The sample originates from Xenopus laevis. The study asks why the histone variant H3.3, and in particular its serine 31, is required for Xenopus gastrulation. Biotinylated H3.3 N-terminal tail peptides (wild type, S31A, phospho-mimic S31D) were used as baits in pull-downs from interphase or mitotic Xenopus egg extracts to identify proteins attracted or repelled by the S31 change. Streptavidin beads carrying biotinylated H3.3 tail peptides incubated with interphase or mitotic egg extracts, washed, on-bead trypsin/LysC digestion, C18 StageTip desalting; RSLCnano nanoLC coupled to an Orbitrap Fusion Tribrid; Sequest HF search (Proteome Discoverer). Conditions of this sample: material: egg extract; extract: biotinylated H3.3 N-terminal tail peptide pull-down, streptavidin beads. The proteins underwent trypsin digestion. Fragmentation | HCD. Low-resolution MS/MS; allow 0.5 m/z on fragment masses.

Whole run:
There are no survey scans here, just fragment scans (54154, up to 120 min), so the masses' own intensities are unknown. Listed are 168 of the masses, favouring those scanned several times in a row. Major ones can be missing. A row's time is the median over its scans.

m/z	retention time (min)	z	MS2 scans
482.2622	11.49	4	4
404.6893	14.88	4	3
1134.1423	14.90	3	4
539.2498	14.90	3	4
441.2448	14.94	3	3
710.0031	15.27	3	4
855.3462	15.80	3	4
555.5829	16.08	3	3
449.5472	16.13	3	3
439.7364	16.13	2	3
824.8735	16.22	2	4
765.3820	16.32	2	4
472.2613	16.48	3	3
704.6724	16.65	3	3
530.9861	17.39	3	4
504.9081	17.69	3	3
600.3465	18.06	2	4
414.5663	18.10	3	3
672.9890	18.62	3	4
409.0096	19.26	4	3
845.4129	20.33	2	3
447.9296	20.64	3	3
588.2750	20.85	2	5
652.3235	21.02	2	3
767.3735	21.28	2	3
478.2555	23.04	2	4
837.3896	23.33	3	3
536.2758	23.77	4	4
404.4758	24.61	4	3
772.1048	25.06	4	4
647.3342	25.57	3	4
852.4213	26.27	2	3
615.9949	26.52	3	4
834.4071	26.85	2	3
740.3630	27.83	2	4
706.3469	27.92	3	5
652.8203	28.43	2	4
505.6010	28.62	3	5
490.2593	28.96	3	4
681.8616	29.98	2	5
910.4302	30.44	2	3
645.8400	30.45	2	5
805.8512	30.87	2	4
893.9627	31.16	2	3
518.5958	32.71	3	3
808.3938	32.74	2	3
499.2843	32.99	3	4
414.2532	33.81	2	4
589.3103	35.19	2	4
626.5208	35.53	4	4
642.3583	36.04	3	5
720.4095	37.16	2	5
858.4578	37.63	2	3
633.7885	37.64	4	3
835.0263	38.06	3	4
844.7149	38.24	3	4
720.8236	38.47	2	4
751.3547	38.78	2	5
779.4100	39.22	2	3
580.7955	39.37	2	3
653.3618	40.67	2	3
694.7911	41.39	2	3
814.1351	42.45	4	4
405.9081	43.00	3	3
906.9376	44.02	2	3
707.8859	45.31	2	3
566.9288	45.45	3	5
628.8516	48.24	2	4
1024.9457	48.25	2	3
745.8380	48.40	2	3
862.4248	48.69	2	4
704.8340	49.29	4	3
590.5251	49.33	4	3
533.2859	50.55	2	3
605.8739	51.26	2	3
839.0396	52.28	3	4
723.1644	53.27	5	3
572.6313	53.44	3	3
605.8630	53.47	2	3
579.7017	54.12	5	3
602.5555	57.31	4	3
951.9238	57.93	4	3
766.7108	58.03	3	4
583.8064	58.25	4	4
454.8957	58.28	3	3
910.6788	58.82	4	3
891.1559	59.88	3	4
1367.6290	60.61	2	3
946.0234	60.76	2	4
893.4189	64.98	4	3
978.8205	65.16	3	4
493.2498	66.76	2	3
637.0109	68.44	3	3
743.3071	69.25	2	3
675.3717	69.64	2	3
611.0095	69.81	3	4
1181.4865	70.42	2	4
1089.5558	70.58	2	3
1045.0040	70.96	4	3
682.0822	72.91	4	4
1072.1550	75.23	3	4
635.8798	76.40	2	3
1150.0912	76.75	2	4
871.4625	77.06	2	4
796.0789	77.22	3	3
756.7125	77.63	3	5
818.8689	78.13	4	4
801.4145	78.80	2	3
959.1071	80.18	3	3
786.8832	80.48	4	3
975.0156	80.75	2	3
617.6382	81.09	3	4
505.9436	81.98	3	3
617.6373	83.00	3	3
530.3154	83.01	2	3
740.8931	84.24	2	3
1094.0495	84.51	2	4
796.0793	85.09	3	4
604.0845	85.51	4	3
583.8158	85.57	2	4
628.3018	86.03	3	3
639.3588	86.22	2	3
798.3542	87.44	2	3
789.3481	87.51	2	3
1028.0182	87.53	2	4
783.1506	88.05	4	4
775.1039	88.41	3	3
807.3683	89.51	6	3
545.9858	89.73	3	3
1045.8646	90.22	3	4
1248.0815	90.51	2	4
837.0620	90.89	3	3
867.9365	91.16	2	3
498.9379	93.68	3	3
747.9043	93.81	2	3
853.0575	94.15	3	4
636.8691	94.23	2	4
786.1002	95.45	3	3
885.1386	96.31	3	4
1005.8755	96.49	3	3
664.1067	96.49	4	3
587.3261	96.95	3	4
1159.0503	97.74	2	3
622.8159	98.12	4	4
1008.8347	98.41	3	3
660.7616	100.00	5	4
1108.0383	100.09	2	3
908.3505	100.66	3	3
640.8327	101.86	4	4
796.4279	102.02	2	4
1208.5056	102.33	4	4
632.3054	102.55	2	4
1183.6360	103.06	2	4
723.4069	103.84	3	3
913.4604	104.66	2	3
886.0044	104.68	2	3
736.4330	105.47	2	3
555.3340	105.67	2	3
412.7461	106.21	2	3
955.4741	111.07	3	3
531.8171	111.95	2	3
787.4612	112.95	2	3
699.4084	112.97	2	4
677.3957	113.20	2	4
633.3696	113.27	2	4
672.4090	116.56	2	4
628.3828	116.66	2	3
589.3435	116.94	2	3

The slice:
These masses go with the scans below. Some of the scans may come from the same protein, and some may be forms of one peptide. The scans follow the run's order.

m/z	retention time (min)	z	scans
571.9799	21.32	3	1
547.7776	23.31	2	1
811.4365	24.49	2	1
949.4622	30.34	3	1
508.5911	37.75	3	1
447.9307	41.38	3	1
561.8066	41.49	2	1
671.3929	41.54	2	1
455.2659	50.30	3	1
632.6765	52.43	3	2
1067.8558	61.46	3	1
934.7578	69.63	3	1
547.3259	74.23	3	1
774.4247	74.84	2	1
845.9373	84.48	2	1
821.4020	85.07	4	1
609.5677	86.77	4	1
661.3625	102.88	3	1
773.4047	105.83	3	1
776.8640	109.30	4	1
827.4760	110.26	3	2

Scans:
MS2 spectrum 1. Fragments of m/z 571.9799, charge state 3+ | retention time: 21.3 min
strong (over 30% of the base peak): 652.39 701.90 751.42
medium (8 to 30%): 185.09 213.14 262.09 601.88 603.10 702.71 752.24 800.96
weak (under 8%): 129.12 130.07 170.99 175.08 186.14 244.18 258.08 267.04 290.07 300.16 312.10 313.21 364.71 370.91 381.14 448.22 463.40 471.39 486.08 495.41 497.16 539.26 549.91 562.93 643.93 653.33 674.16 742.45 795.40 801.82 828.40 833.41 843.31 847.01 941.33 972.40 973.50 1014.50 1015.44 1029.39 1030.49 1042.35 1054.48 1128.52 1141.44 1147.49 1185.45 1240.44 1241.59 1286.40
What each peak is:
| m/z | ion |
|---|---|
| 175.08 | y1 |
| 185.09 | a2 |
| 213.14 | b2 |
| 244.18 | y2-H2O |
| 262.09 | y2 |
| 312.10 | b3 |
| 448.22 | y4 |
| 601.88 | y11^2 |
| 652.39 | y12^2 |
| 701.90 | y13^2 |
| 742.45 | y14-H2O^2 |
| 751.42 | y14^2 |
| 800.96 | y15^2 |
| 833.41 | y7 |
Best hit: IVVVTGGVRQQEGESR [very high]
From: a variant or close relative of L-lactate dehydrogenase B chain (ldhb, P42119)

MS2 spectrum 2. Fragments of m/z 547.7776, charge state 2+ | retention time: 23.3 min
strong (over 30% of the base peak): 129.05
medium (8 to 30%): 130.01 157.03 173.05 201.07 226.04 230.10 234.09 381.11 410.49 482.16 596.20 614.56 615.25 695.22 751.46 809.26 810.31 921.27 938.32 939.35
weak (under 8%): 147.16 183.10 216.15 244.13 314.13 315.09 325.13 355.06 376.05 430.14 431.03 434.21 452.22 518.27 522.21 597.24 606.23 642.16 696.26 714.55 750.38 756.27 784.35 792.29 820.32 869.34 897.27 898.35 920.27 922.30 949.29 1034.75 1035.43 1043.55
What each peak is:
| m/z | ion |
|---|---|
| 129.05 | a2 |
| 147.16 | y1 |
| 157.03 | b2 |
| 234.09 | y2 |
| 381.11 | y3 |
| 482.16 | y4 |
| 596.20 | y5 |
| 597.24 | y5 isotope |
| 695.22 | y6 |
| 792.29 | y7-NH3 |
| 809.26 | y7 |
| 810.31 | y7 isotope |
| 921.27 | y8-NH3 |
| 922.30 | y8-NH3 isotope |
| 938.32 | y8 |
| 939.35 | y8 isotope |
Best hit: GVENVNTFSK [very high]
From: ATPase GET3 (get3, Q6GNQ1)

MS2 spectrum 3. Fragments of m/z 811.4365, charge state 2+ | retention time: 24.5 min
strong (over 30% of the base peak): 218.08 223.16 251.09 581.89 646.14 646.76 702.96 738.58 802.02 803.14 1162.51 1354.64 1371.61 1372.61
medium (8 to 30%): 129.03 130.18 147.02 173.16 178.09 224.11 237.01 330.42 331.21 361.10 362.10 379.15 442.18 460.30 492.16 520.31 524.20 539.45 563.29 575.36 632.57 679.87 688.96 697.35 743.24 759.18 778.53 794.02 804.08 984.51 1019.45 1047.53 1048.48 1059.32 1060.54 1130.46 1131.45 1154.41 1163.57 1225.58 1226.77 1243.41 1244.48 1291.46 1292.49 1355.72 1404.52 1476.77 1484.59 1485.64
What each peak is:
| m/z | ion |
|---|---|
| 129.03 | y1-H2O |
| 147.02 | y1 |
| 218.08 | y2 |
| 223.16 | a2 |
| 251.09 | b2 |
| 331.21 | y3 |
| 361.10 | b3-H2O |
| 379.15 | b3 |
| 442.18 | y4-H2O |
| 460.30 | y4 |
| 492.16 | b4 |
| 524.20 | b9^2 |
| 563.29 | b5 |
| 575.36 | y5 |
| 581.89 | b10^2 |
| 646.76 | b11^2 |
| 702.96 | b12^2 |
| 738.58 | b13^2 |
| 802.02 | parent-H2O^2 |
| 1047.53 | b9 |
| 1130.46 | y10 |
| 1162.51 | b10 |
| 1163.57 | b10 isotope |
| 1225.58 | y11-H2O |
| 1291.46 | b11 |
| 1292.49 | b11 isotope |
| 1354.64 | y12-NH3 |
| 1355.72 | y12-NH3 isotope |
| 1371.61 | y12 |
| 1372.61 | y12 isotope |
| 1404.52 | b12 |
| 1484.59 | y13 |
| 1485.64 | y13 isotope |
Best hit: HIQLAVRNDDELAK [very high]
From: Histone H2A (h2ac1.S, Q6DKE3)

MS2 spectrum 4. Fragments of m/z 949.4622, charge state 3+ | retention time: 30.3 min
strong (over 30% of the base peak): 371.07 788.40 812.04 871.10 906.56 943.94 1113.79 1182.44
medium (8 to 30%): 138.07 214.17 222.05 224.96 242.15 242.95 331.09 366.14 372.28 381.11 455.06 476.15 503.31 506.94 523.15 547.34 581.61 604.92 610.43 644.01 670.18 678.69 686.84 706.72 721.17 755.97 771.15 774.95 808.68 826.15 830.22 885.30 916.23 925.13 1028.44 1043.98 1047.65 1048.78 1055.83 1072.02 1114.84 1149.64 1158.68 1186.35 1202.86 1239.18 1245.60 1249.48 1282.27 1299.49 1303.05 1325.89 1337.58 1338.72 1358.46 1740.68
What each peak is:
| m/z | ion |
|---|---|
| 214.17 | a2 |
| 242.15 | b2 |
| 371.07 | b3 |
| 523.15 | y8^2 |
| 547.34 | y13^3 |
| 788.40 | y6 |
| 826.15 | y20^3 |
| 871.10 | y14^2 |
| 916.23 | y7 |
| 1028.44 | y8-NH3 |
| 1055.83 | y17^2 |
| 1113.79 | y18^2 |
| 1149.64 | b19-H2O^2 |
| 1158.68 | b19^2 |
| 1182.44 | y19^2 |
| 1303.05 | y21^2 |
| 1337.58 | y10 |
| 1338.72 | y10 isotope |
| 1740.68 | y14 |
Best hit: IQEIHDQLETTNSEYEKEKLNER [very high]
From: 60 kDa heat shock protein, mitochondrial (hspd1.L, A0A1L8EX90)

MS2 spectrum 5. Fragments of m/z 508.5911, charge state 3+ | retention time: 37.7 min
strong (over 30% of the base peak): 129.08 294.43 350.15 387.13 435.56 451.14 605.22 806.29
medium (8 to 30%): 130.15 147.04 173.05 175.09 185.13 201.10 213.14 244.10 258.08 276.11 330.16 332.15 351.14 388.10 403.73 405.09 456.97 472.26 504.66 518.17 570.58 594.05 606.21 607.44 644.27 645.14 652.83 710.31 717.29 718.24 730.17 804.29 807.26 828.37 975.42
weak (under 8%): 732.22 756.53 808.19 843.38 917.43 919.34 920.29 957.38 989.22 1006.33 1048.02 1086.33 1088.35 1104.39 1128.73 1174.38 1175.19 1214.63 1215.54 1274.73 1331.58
What each peak is:
| m/z | ion |
|---|---|
| 129.08 | y1-H2O |
| 147.04 | y1 |
| 185.13 | a2 |
| 213.14 | b2 |
| 258.08 | y2-H2O |
| 276.11 | y2 |
| 332.15 | b3-H2O |
| 350.15 | b3 |
| 351.14 | b3 isotope |
| 387.13 | y3-H2O |
| 403.73 | b7^2 |
| 405.09 | y3 |
| 451.14 | b8-H2O^2 |
| 518.17 | y4 |
| 605.22 | y5 |
| 606.21 | y5 isotope |
| 806.29 | b7 |
| 807.26 | b7 isotope |
| 919.34 | b8 |
| 1006.33 | b9 |
| 1174.38 | y10 |
| 1175.19 | y10 isotope |
Best hit: LVHPDEDISLEEK [very high]
From: BUB3-interacting and GLEBS motif-containing protein ZNF207 (znf207, Q7ZXV8)

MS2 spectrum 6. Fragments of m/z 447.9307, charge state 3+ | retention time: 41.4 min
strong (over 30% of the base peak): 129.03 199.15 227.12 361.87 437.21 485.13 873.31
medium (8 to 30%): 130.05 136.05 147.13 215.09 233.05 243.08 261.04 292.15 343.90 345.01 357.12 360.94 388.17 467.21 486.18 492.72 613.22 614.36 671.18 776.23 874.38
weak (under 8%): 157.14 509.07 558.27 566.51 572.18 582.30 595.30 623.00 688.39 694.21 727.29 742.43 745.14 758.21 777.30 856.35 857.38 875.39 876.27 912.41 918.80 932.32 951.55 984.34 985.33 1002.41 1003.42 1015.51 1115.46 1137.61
What each peak is:
| m/z | ion |
|---|---|
| 129.03 | y1-H2O |
| 136.05 | immonium Y |
| 147.13 | y1 |
| 199.15 | a2 |
| 227.12 | b2 |
| 243.08 | y5^2 |
| 292.15 | y8^3 |
| 388.17 | y4 |
| 437.21 | y8^2 |
| 467.21 | y5-H2O |
| 485.13 | y5 |
| 486.18 | y5 isotope |
| 492.72 | y9-H2O^2 |
| 558.27 | y10^2 |
| 595.30 | y6-H2O |
| 613.22 | y6 |
| 614.36 | y6 isotope |
| 776.23 | y7 |
| 777.30 | y7 isotope |
| 856.35 | y8-NH3 |
| 873.31 | y8 |
| 874.38 | y8 isotope |
| 984.34 | y9-H2O |
| 985.33 | y9-H2O isotope |
| 1002.41 | y9 |
| 1003.42 | y9 isotope |
| 1115.46 | y10 |
Best hit: LLLEPYKPPSGK [very high]
From: ATPase GET3 (get3, Q6GNQ1)

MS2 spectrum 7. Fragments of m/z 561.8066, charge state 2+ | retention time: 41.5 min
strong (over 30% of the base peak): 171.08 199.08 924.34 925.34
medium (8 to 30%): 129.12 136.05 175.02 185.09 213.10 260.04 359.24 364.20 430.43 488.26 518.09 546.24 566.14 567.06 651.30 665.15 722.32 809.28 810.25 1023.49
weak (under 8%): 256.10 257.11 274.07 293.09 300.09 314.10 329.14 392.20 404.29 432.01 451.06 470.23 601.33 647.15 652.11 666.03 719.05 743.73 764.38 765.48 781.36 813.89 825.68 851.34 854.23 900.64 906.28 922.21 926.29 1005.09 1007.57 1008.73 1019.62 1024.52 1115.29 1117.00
What each peak is:
| m/z | ion |
|---|---|
| 129.12 | y1-H2O |
| 136.05 | immonium Y |
| 171.08 | a2 |
| 199.08 | b2 |
| 260.04 | y2 |
| 314.10 | b3 |
| 359.24 | y3 |
| 470.23 | y4-H2O |
| 488.26 | y4 |
| 651.30 | y5 |
| 722.32 | y6 |
| 764.38 | b7 |
| 809.28 | y7 |
| 924.34 | y8 |
| 1023.49 | y9 |
| 1024.52 | y9 isotope |
Best hit: VVDSAYEVIK [very high]
From: L-lactate dehydrogenase B chain (ldhb, P42119) (or a close relative)

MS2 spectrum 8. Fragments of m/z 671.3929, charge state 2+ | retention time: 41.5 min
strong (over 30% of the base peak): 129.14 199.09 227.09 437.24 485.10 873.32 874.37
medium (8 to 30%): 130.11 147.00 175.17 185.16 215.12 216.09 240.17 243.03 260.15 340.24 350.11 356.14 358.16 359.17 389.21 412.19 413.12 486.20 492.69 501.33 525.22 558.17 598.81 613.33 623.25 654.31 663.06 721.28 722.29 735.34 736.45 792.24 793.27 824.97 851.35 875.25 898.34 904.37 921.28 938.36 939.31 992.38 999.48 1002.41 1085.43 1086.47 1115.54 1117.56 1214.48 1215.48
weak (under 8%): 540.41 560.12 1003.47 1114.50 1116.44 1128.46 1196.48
The same neutral mass as scan 6, at another charge and at about the same time. The peaks in common include scan 6's b2, y1, y5, y6, y8, y8^2, y9 and y10.
What each peak is:
| m/z | ion |
|---|---|
| 129.14 | y1-H2O |
| 147.00 | y1 |
| 199.09 | a2 |
| 227.09 | b2 |
| 340.24 | b3 |
| 437.24 | y8^2 |
| 485.10 | y5 |
| 486.20 | y5 isotope |
| 613.33 | y6 |
| 873.32 | y8 |
| 874.37 | y8 isotope |
| 1002.41 | y9 |
| 1003.47 | y9 isotope |
| 1115.54 | y10 |
| 1116.44 | y10 isotope |
Best hit: LLLEPYKPPSGK [very high]
From: ATPase GET3 (get3, Q6GNQ1)

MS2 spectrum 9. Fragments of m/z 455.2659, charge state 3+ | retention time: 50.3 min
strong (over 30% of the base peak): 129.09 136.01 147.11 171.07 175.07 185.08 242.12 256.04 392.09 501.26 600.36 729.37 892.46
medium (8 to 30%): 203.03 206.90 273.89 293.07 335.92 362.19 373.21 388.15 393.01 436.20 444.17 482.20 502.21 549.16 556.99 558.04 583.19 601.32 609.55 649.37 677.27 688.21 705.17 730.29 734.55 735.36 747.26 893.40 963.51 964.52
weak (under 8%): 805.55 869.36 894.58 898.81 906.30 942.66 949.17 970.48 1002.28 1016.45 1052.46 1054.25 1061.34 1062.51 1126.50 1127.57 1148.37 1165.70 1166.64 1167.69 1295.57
Against scan 7, this peptide measures about 241.18 Da heavier. Shifted by that mass: scan 7's y2 to 501.26 (y4 here), y3 to 600.36 (y5 here), y4 to 729.37 (y6 here), y5 to 892.46 (y7 here), y6 to 963.51 (y8 here).
What each peak is:
| m/z | ion |
|---|---|
| 129.09 | y1-H2O |
| 136.01 | immonium Y |
| 147.11 | y1 |
| 171.07 | a2 |
| 242.12 | y2-H2O |
| 388.15 | y3 |
| 444.17 | a5 |
| 482.20 | y8^2 |
| 501.26 | y4 |
| 583.19 | y10^2 |
| 600.36 | y5 |
| 609.55 | b11^2 |
| 729.37 | y6 |
| 730.29 | y6 isotope |
| 892.46 | y7 |
| 893.40 | y7 isotope |
| 963.51 | y8 |
| 1165.70 | y10 |
Best hit: VVDSAYEVIKLK [very high]
From: L-lactate dehydrogenase B chain (ldhb, P42119) (or a close relative)

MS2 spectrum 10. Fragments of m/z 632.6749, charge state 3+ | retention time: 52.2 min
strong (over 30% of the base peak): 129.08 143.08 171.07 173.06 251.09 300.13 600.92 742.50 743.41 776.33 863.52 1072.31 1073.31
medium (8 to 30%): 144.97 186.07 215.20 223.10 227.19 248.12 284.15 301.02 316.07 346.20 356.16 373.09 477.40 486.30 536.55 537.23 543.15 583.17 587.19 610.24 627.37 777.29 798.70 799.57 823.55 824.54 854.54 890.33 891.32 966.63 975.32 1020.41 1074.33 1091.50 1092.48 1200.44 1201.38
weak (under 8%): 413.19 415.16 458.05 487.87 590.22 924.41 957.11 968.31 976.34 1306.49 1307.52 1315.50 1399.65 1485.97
What each peak is:
| m/z | ion |
|---|---|
| 143.08 | a2 |
| 171.07 | b2 |
| 173.06 | y2 |
| 284.15 | y3-H2O |
| 300.13 | b3 |
| 373.09 | y7^2 |
| 413.19 | b4 |
| 458.05 | y4 |
| 536.55 | y10^2 |
| 583.17 | b6 |
| 587.19 | y5 |
| 600.92 | y11^2 |
| 742.50 | y14^2 |
| 824.54 | b8 |
| 854.54 | y16-H2O^2 |
| 863.52 | y16^2 |
| 891.32 | b17^2 |
| 975.32 | y9 |
| 976.34 | y9 isotope |
| 1072.31 | y10 |
| 1073.31 | y10 isotope |
| 1200.44 | y11 |
| 1201.38 | y11 isotope |
Best hit: AVEIGLIKPTESAEREGP [very high]
From: Protein unc-45 homolog A (unc45a.L, A0A8J1MMU3)

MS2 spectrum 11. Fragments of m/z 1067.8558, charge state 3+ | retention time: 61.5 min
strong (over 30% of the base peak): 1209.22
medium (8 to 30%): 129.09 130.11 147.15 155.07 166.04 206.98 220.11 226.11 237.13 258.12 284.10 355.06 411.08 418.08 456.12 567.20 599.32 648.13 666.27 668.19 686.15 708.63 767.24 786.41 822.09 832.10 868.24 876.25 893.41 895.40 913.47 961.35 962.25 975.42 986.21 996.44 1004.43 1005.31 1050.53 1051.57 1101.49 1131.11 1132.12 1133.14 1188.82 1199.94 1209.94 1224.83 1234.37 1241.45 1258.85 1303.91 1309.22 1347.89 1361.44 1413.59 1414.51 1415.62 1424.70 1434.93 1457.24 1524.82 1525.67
What each peak is:
| m/z | ion |
|---|---|
| 129.09 | y1-H2O |
| 147.15 | y1 |
| 155.07 | b2 |
| 284.10 | b3 |
| 355.06 | b4 |
| 418.08 | y4 |
| 456.12 | b5 |
| 567.20 | b6-H2O |
| 599.32 | y6-NH3 |
| 668.19 | b7-H2O |
| 686.15 | b7 |
| 767.24 | b8-H2O |
| 822.09 | b16-H2O^2 |
| 895.40 | b17^2 |
| 961.35 | y18^2 |
| 996.44 | a11 |
| 1209.22 | y23^2 |
| 1258.85 | y24^2 |
| 1309.22 | y25^2 |
| 1413.59 | y14 |
| 1414.51 | y14 isotope |
| 1424.70 | y27^2 |
Best hit: PGEATETVPAAEQELHQPQVESEGAVVAEAK [high]
From: a variant or close relative of Nascent polypeptide-associated complex subunit alpha (naca, Q6IP73)

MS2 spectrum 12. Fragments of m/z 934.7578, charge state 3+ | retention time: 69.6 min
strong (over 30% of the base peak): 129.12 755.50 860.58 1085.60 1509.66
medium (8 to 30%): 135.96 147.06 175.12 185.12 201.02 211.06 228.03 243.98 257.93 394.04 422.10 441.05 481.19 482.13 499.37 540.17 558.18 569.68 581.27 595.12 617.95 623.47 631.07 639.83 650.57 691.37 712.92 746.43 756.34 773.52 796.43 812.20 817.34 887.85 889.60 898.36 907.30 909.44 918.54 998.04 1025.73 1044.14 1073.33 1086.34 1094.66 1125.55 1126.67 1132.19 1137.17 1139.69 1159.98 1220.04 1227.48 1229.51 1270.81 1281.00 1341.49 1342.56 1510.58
What each peak is:
| m/z | ion |
|---|---|
| 135.96 | immonium Y |
| 147.06 | a2 |
| 175.12 | y1 or b2 |
| 228.03 | b3-H2O |
| 755.50 | y13^2 |
| 812.20 | y14^2 |
| 817.34 | y6 |
| 860.58 | y15^2 |
| 889.60 | b18^2 |
| 1025.73 | y8 |
| 1085.60 | y19^2 |
| 1086.34 | b21^2 |
| 1509.66 | y13 |
| 1510.58 | y13 isotope |
Best hit: SSASNSVGDYDPLPNGSEAHWEVVER [high]
From: TBC1 domain family member 13 (tbc1d13.L, A0A8J1LKD8)

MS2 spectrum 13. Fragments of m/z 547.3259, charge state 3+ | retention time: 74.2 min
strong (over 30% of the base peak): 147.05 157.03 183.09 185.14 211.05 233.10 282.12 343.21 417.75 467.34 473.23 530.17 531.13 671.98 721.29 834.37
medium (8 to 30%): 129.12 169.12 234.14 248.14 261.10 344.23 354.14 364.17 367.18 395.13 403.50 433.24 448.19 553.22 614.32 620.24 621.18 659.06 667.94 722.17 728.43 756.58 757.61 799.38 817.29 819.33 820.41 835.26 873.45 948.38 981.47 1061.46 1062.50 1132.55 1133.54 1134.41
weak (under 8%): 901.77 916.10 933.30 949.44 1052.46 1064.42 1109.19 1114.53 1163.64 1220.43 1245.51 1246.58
What each peak is:
| m/z | ion |
|---|---|
| 129.12 | y1-H2O |
| 147.05 | y1 |
| 157.03 | a2 |
| 185.14 | b2 |
| 248.14 | y2 |
| 367.18 | a4 |
| 395.13 | b4 |
| 433.24 | y4 |
| 531.13 | y10^2 |
| 614.32 | y12-H2O^2 |
| 671.98 | y13^2 |
| 728.43 | y14^2 |
| 819.33 | y8 |
| 820.41 | y8 isotope |
| 948.38 | y9 |
| 949.44 | y9 isotope |
| 1061.46 | y10 |
| 1062.50 | y10 isotope |
| 1114.53 | y11-H2O |
| 1132.55 | y11 |
| 1133.54 | y11 isotope |
| 1245.51 | y12 |
| 1246.58 | y12 isotope |
Best hit: ALIPLALEGTDIGKTK [very high]
From: Protein unc-45 homolog A (unc45a.L, A0A8J1MMU3)

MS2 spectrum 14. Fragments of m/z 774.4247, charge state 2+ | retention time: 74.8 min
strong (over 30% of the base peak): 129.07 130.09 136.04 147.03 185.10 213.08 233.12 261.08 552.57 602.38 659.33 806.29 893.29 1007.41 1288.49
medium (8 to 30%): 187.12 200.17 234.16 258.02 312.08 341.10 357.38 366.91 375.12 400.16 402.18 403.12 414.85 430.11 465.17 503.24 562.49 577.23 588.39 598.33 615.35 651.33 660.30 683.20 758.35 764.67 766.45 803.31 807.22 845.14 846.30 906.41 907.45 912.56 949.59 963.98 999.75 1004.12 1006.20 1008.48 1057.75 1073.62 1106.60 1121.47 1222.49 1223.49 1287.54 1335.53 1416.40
What each peak is:
| m/z | ion |
|---|---|
| 129.07 | y1-H2O |
| 147.03 | y1 |
| 233.12 | a2 |
| 258.02 | y2-H2O |
| 261.08 | b2 |
| 375.12 | y3 or b3 |
| 503.24 | y4 |
| 602.38 | y5 |
| 659.33 | y6 |
| 758.35 | b7-H2O |
| 1287.54 | y12 |
Best hit: FLNSSNLLGVQVEK [very high]
From: DEP domain-containing protein 7 (depdc7, Q6AZT6)

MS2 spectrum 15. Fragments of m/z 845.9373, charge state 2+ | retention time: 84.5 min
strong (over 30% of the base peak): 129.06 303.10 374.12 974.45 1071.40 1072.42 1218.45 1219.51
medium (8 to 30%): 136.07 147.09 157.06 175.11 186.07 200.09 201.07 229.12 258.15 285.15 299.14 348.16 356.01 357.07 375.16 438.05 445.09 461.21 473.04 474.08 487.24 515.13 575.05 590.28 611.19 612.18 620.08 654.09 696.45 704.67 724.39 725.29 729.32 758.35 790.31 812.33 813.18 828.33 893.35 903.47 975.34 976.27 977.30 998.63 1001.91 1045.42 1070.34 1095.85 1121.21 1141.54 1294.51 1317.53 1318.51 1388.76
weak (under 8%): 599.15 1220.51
What each peak is:
| m/z | ion |
|---|---|
| 129.06 | y1-H2O |
| 147.09 | y1 or a2 |
| 157.06 | b2-H2O |
| 175.11 | b2 |
| 186.07 | y2-H2O |
| 285.15 | b3-H2O |
| 303.10 | b3 |
| 348.16 | y4 |
| 356.01 | b4-H2O |
| 374.12 | b4 |
| 375.16 | b4 isotope |
| 445.09 | a5 |
| 461.21 | y5 |
| 473.04 | b5 |
| 590.28 | y6 |
| 620.08 | b6 |
| 790.31 | y8 |
| 903.47 | y9 |
| 974.45 | y10 |
| 975.34 | y10 isotope |
| 1071.40 | y11 |
| 1072.42 | y11 isotope |
| 1218.45 | y12 |
| 1219.51 | y12 isotope |
| 1317.53 | y13 |
| 1318.51 | y13 isotope |
| 1388.76 | y14 |
Best hit: SSQAVFPAIAEEISGGK [very high]
From: Cell division control protein (XELAEV_18043144mg, A0A974H230)

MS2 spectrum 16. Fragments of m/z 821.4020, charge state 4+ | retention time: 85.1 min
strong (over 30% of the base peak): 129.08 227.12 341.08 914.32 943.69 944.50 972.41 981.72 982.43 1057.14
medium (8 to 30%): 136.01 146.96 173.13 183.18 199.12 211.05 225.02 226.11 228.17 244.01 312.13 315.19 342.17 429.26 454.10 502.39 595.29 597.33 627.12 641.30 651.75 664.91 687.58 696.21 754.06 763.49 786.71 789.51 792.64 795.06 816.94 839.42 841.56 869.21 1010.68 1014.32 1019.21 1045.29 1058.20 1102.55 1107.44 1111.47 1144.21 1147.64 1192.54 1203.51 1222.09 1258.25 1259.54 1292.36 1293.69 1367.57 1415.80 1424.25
What each peak is: no ion series assigned
Best hit: unknown

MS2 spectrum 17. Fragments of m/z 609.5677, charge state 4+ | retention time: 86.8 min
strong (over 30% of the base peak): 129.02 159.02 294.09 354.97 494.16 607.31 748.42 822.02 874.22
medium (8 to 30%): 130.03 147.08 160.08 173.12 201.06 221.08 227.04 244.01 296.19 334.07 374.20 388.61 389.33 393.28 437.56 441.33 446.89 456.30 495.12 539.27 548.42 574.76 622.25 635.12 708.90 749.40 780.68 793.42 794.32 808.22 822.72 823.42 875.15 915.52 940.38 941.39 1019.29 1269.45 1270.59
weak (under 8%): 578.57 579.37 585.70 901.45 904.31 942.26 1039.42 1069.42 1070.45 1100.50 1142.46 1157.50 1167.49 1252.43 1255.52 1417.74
What each peak is: no ion series assigned
Best hit: no confident match

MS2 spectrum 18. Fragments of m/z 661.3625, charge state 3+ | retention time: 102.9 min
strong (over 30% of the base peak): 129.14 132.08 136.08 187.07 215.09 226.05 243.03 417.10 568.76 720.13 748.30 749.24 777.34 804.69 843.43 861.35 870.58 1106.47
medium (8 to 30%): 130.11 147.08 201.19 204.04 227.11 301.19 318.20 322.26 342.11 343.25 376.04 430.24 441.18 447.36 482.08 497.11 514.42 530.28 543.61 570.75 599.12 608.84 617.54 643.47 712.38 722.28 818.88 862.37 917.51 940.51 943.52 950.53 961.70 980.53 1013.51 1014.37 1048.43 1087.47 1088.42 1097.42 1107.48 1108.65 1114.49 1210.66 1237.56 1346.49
What each peak is:
| m/z | ion |
|---|---|
| 129.14 | y1-H2O |
| 147.08 | y1 |
| 187.07 | y2-NH3 |
| 204.04 | y2 |
| 215.09 | a2 |
| 226.05 | b2-NH3 |
| 243.03 | b2 |
| 318.20 | y3 |
| 322.26 | y6^2 |
| 417.10 | y4 |
| 530.28 | y5 |
| 570.75 | b10^2 |
| 643.47 | y6 |
| 843.43 | y8 |
| 870.58 | y16^2 |
| 1013.51 | y10 |
| 1014.37 | y10 isotope |
| 1114.49 | y11 |
| 1210.66 | b11 |
Best hit: NQLFDIHTGIAELLVNGK [very high]
From: DEP domain-containing protein 7 (depdc7, Q6AZT6)

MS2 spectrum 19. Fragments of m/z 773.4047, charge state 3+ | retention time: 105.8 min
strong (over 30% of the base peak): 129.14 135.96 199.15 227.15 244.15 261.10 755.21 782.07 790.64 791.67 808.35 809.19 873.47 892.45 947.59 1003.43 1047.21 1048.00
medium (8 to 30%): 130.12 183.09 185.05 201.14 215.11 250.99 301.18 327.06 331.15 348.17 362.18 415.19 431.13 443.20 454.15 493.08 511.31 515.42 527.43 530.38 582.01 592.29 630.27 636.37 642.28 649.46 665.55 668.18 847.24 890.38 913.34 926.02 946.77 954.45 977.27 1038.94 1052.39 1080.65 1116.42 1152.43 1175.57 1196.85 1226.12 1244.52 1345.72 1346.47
What each peak is:
| m/z | ion |
|---|---|
| 250.99 | y2 |
| 327.06 | b3 |
| 493.08 | y4 |
| 511.31 | b5 |
| 592.29 | b11^2 |
| 755.21 | b14^2 |
| 782.07 | b15-H2O^2 |
| 790.64 | b15^2 |
| 808.35 | y7 |
| 913.34 | b17^2 |
| 954.45 | b9 |
Best hit: AVRALKNNSNDIVNAIMELTM selected as M+1 [very high]
From: Nascent polypeptide-associated complex subunit alpha (naca, Q6IP73)

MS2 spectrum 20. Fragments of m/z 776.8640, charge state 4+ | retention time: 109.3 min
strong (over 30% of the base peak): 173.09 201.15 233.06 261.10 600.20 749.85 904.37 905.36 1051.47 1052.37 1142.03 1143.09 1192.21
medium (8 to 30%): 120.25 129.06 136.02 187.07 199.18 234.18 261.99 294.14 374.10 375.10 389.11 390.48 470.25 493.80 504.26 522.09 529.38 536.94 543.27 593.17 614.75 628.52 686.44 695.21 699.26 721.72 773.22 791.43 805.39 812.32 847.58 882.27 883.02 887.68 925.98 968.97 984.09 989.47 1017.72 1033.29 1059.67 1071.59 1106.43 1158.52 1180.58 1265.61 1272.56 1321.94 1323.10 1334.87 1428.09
What each peak is: no ion series assigned
Best hit: no reliable match

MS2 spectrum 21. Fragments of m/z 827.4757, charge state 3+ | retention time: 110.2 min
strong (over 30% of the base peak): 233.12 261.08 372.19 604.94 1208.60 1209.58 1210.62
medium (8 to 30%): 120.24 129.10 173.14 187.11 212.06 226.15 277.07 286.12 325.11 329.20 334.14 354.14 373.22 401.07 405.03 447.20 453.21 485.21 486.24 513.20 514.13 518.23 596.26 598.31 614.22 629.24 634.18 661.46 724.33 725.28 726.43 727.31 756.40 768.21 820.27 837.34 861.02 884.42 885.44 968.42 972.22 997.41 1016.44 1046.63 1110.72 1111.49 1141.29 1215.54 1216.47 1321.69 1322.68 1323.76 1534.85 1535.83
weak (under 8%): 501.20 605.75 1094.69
What each peak is:
| m/z | ion |
|---|---|
| 233.12 | a2 |
| 261.08 | b2 |
| 354.14 | y3-H2O |
| 372.19 | y3 |
| 373.22 | y3 isotope |
| 447.20 | b4 |
| 485.21 | y4 |
| 518.23 | a5 |
| 598.31 | y5 |
| 604.94 | y11^2 |
| 629.24 | b6-H2O |
| 661.46 | y12^2 |
| 756.40 | y7 |
| 768.21 | y15^2 |
| 861.02 | y17^2 |
| 884.42 | y8 |
| 885.44 | y8 isotope |
| 968.42 | y19^2 |
| 997.41 | y9 |
| 1094.69 | b22-H2O^2 |
| 1110.72 | y22^2 |
| 1111.49 | y10 |
| 1208.60 | y11 |
| 1209.58 | y11 isotope |
| 1321.69 | y12 |
| 1322.68 | y12 isotope |
| 1534.85 | y15 |
| 1535.83 | y15 isotope |
Best hit: LFEGVTIADGGVLPNIQSALLPKK [very high]
From: Histone H2A (h2ac1.S, Q6DKE3)

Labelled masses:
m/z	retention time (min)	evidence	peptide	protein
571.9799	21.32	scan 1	IVVVTGGVRQQEGESR	a variant or close relative of ldhb
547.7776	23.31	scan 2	GVENVNTFSK	get3
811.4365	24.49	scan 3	HIQLAVRNDDELAK	h2ac1.S
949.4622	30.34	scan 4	IQEIHDQLETTNSEYEKEKLNER	hspd1.L
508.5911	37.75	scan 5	LVHPDEDISLEEK	znf207
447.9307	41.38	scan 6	LLLEPYKPPSGK	get3
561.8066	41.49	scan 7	VVDSAYEVIK	ldhb (or a close relative)
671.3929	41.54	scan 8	LLLEPYKPPSGK	get3
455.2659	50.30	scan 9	VVDSAYEVIKLK	ldhb (or a close relative)
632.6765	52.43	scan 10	AVEIGLIKPTESAEREGP	unc45a.L
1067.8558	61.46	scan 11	PGEATETVPAAEQELHQPQVESEGAVVAEAK	a variant or close relative of naca
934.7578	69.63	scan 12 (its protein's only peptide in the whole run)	SSASNSVGDYDPLPNGSEAHWEVVER	tbc1d13.L (rests on one peptide)
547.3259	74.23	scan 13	ALIPLALEGTDIGKTK	unc45a.L
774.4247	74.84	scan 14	FLNSSNLLGVQVEK	depdc7
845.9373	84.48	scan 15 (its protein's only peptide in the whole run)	SSQAVFPAIAEEISGGK	Cell division control protein (A0A974H230) (rests on one peptide)
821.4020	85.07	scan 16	not assigned	-
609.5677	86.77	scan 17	not assigned	-
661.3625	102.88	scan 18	NQLFDIHTGIAELLVNGK	depdc7
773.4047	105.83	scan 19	AVRALKNNSNDIVNAIMELTM selected as M+1	naca
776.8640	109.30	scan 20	not assigned	-
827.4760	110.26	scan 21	LFEGVTIADGGVLPNIQSALLPKK	h2ac1.S

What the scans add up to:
- Scans 1, 7 and 9: 3 peptides of L-lactate dehydrogenase B chain (ldhb, P42119) or of its close relatives.
- Scans 2, 6 and 8: 2 peptides of ATPase GET3 (get3, Q6GNQ1). These scans cover residues 321-342 of its 342 residues.
- Scans 3 and 21: 2 peptides of Histone H2A (h2ac1.S, Q6DKE3). These scans cover residues 83-120 of its 139 residues.
- Scans 10 and 13: 2 peptides of Protein unc-45 homolog A (unc45a.L, A0A8J1MMU3). These scans cover residues 684-699 and 927-944 of its 944 residues.
- Scans 11 and 19: 2 peptides of Nascent polypeptide-associated complex subunit alpha (naca, Q6IP73) or of its close relatives.
- Scans 14 and 18: 2 peptides of DEP domain-containing protein 7 (depdc7, Q6AZT6). These scans cover residues 136-149 and 322-339 of its 522 residues.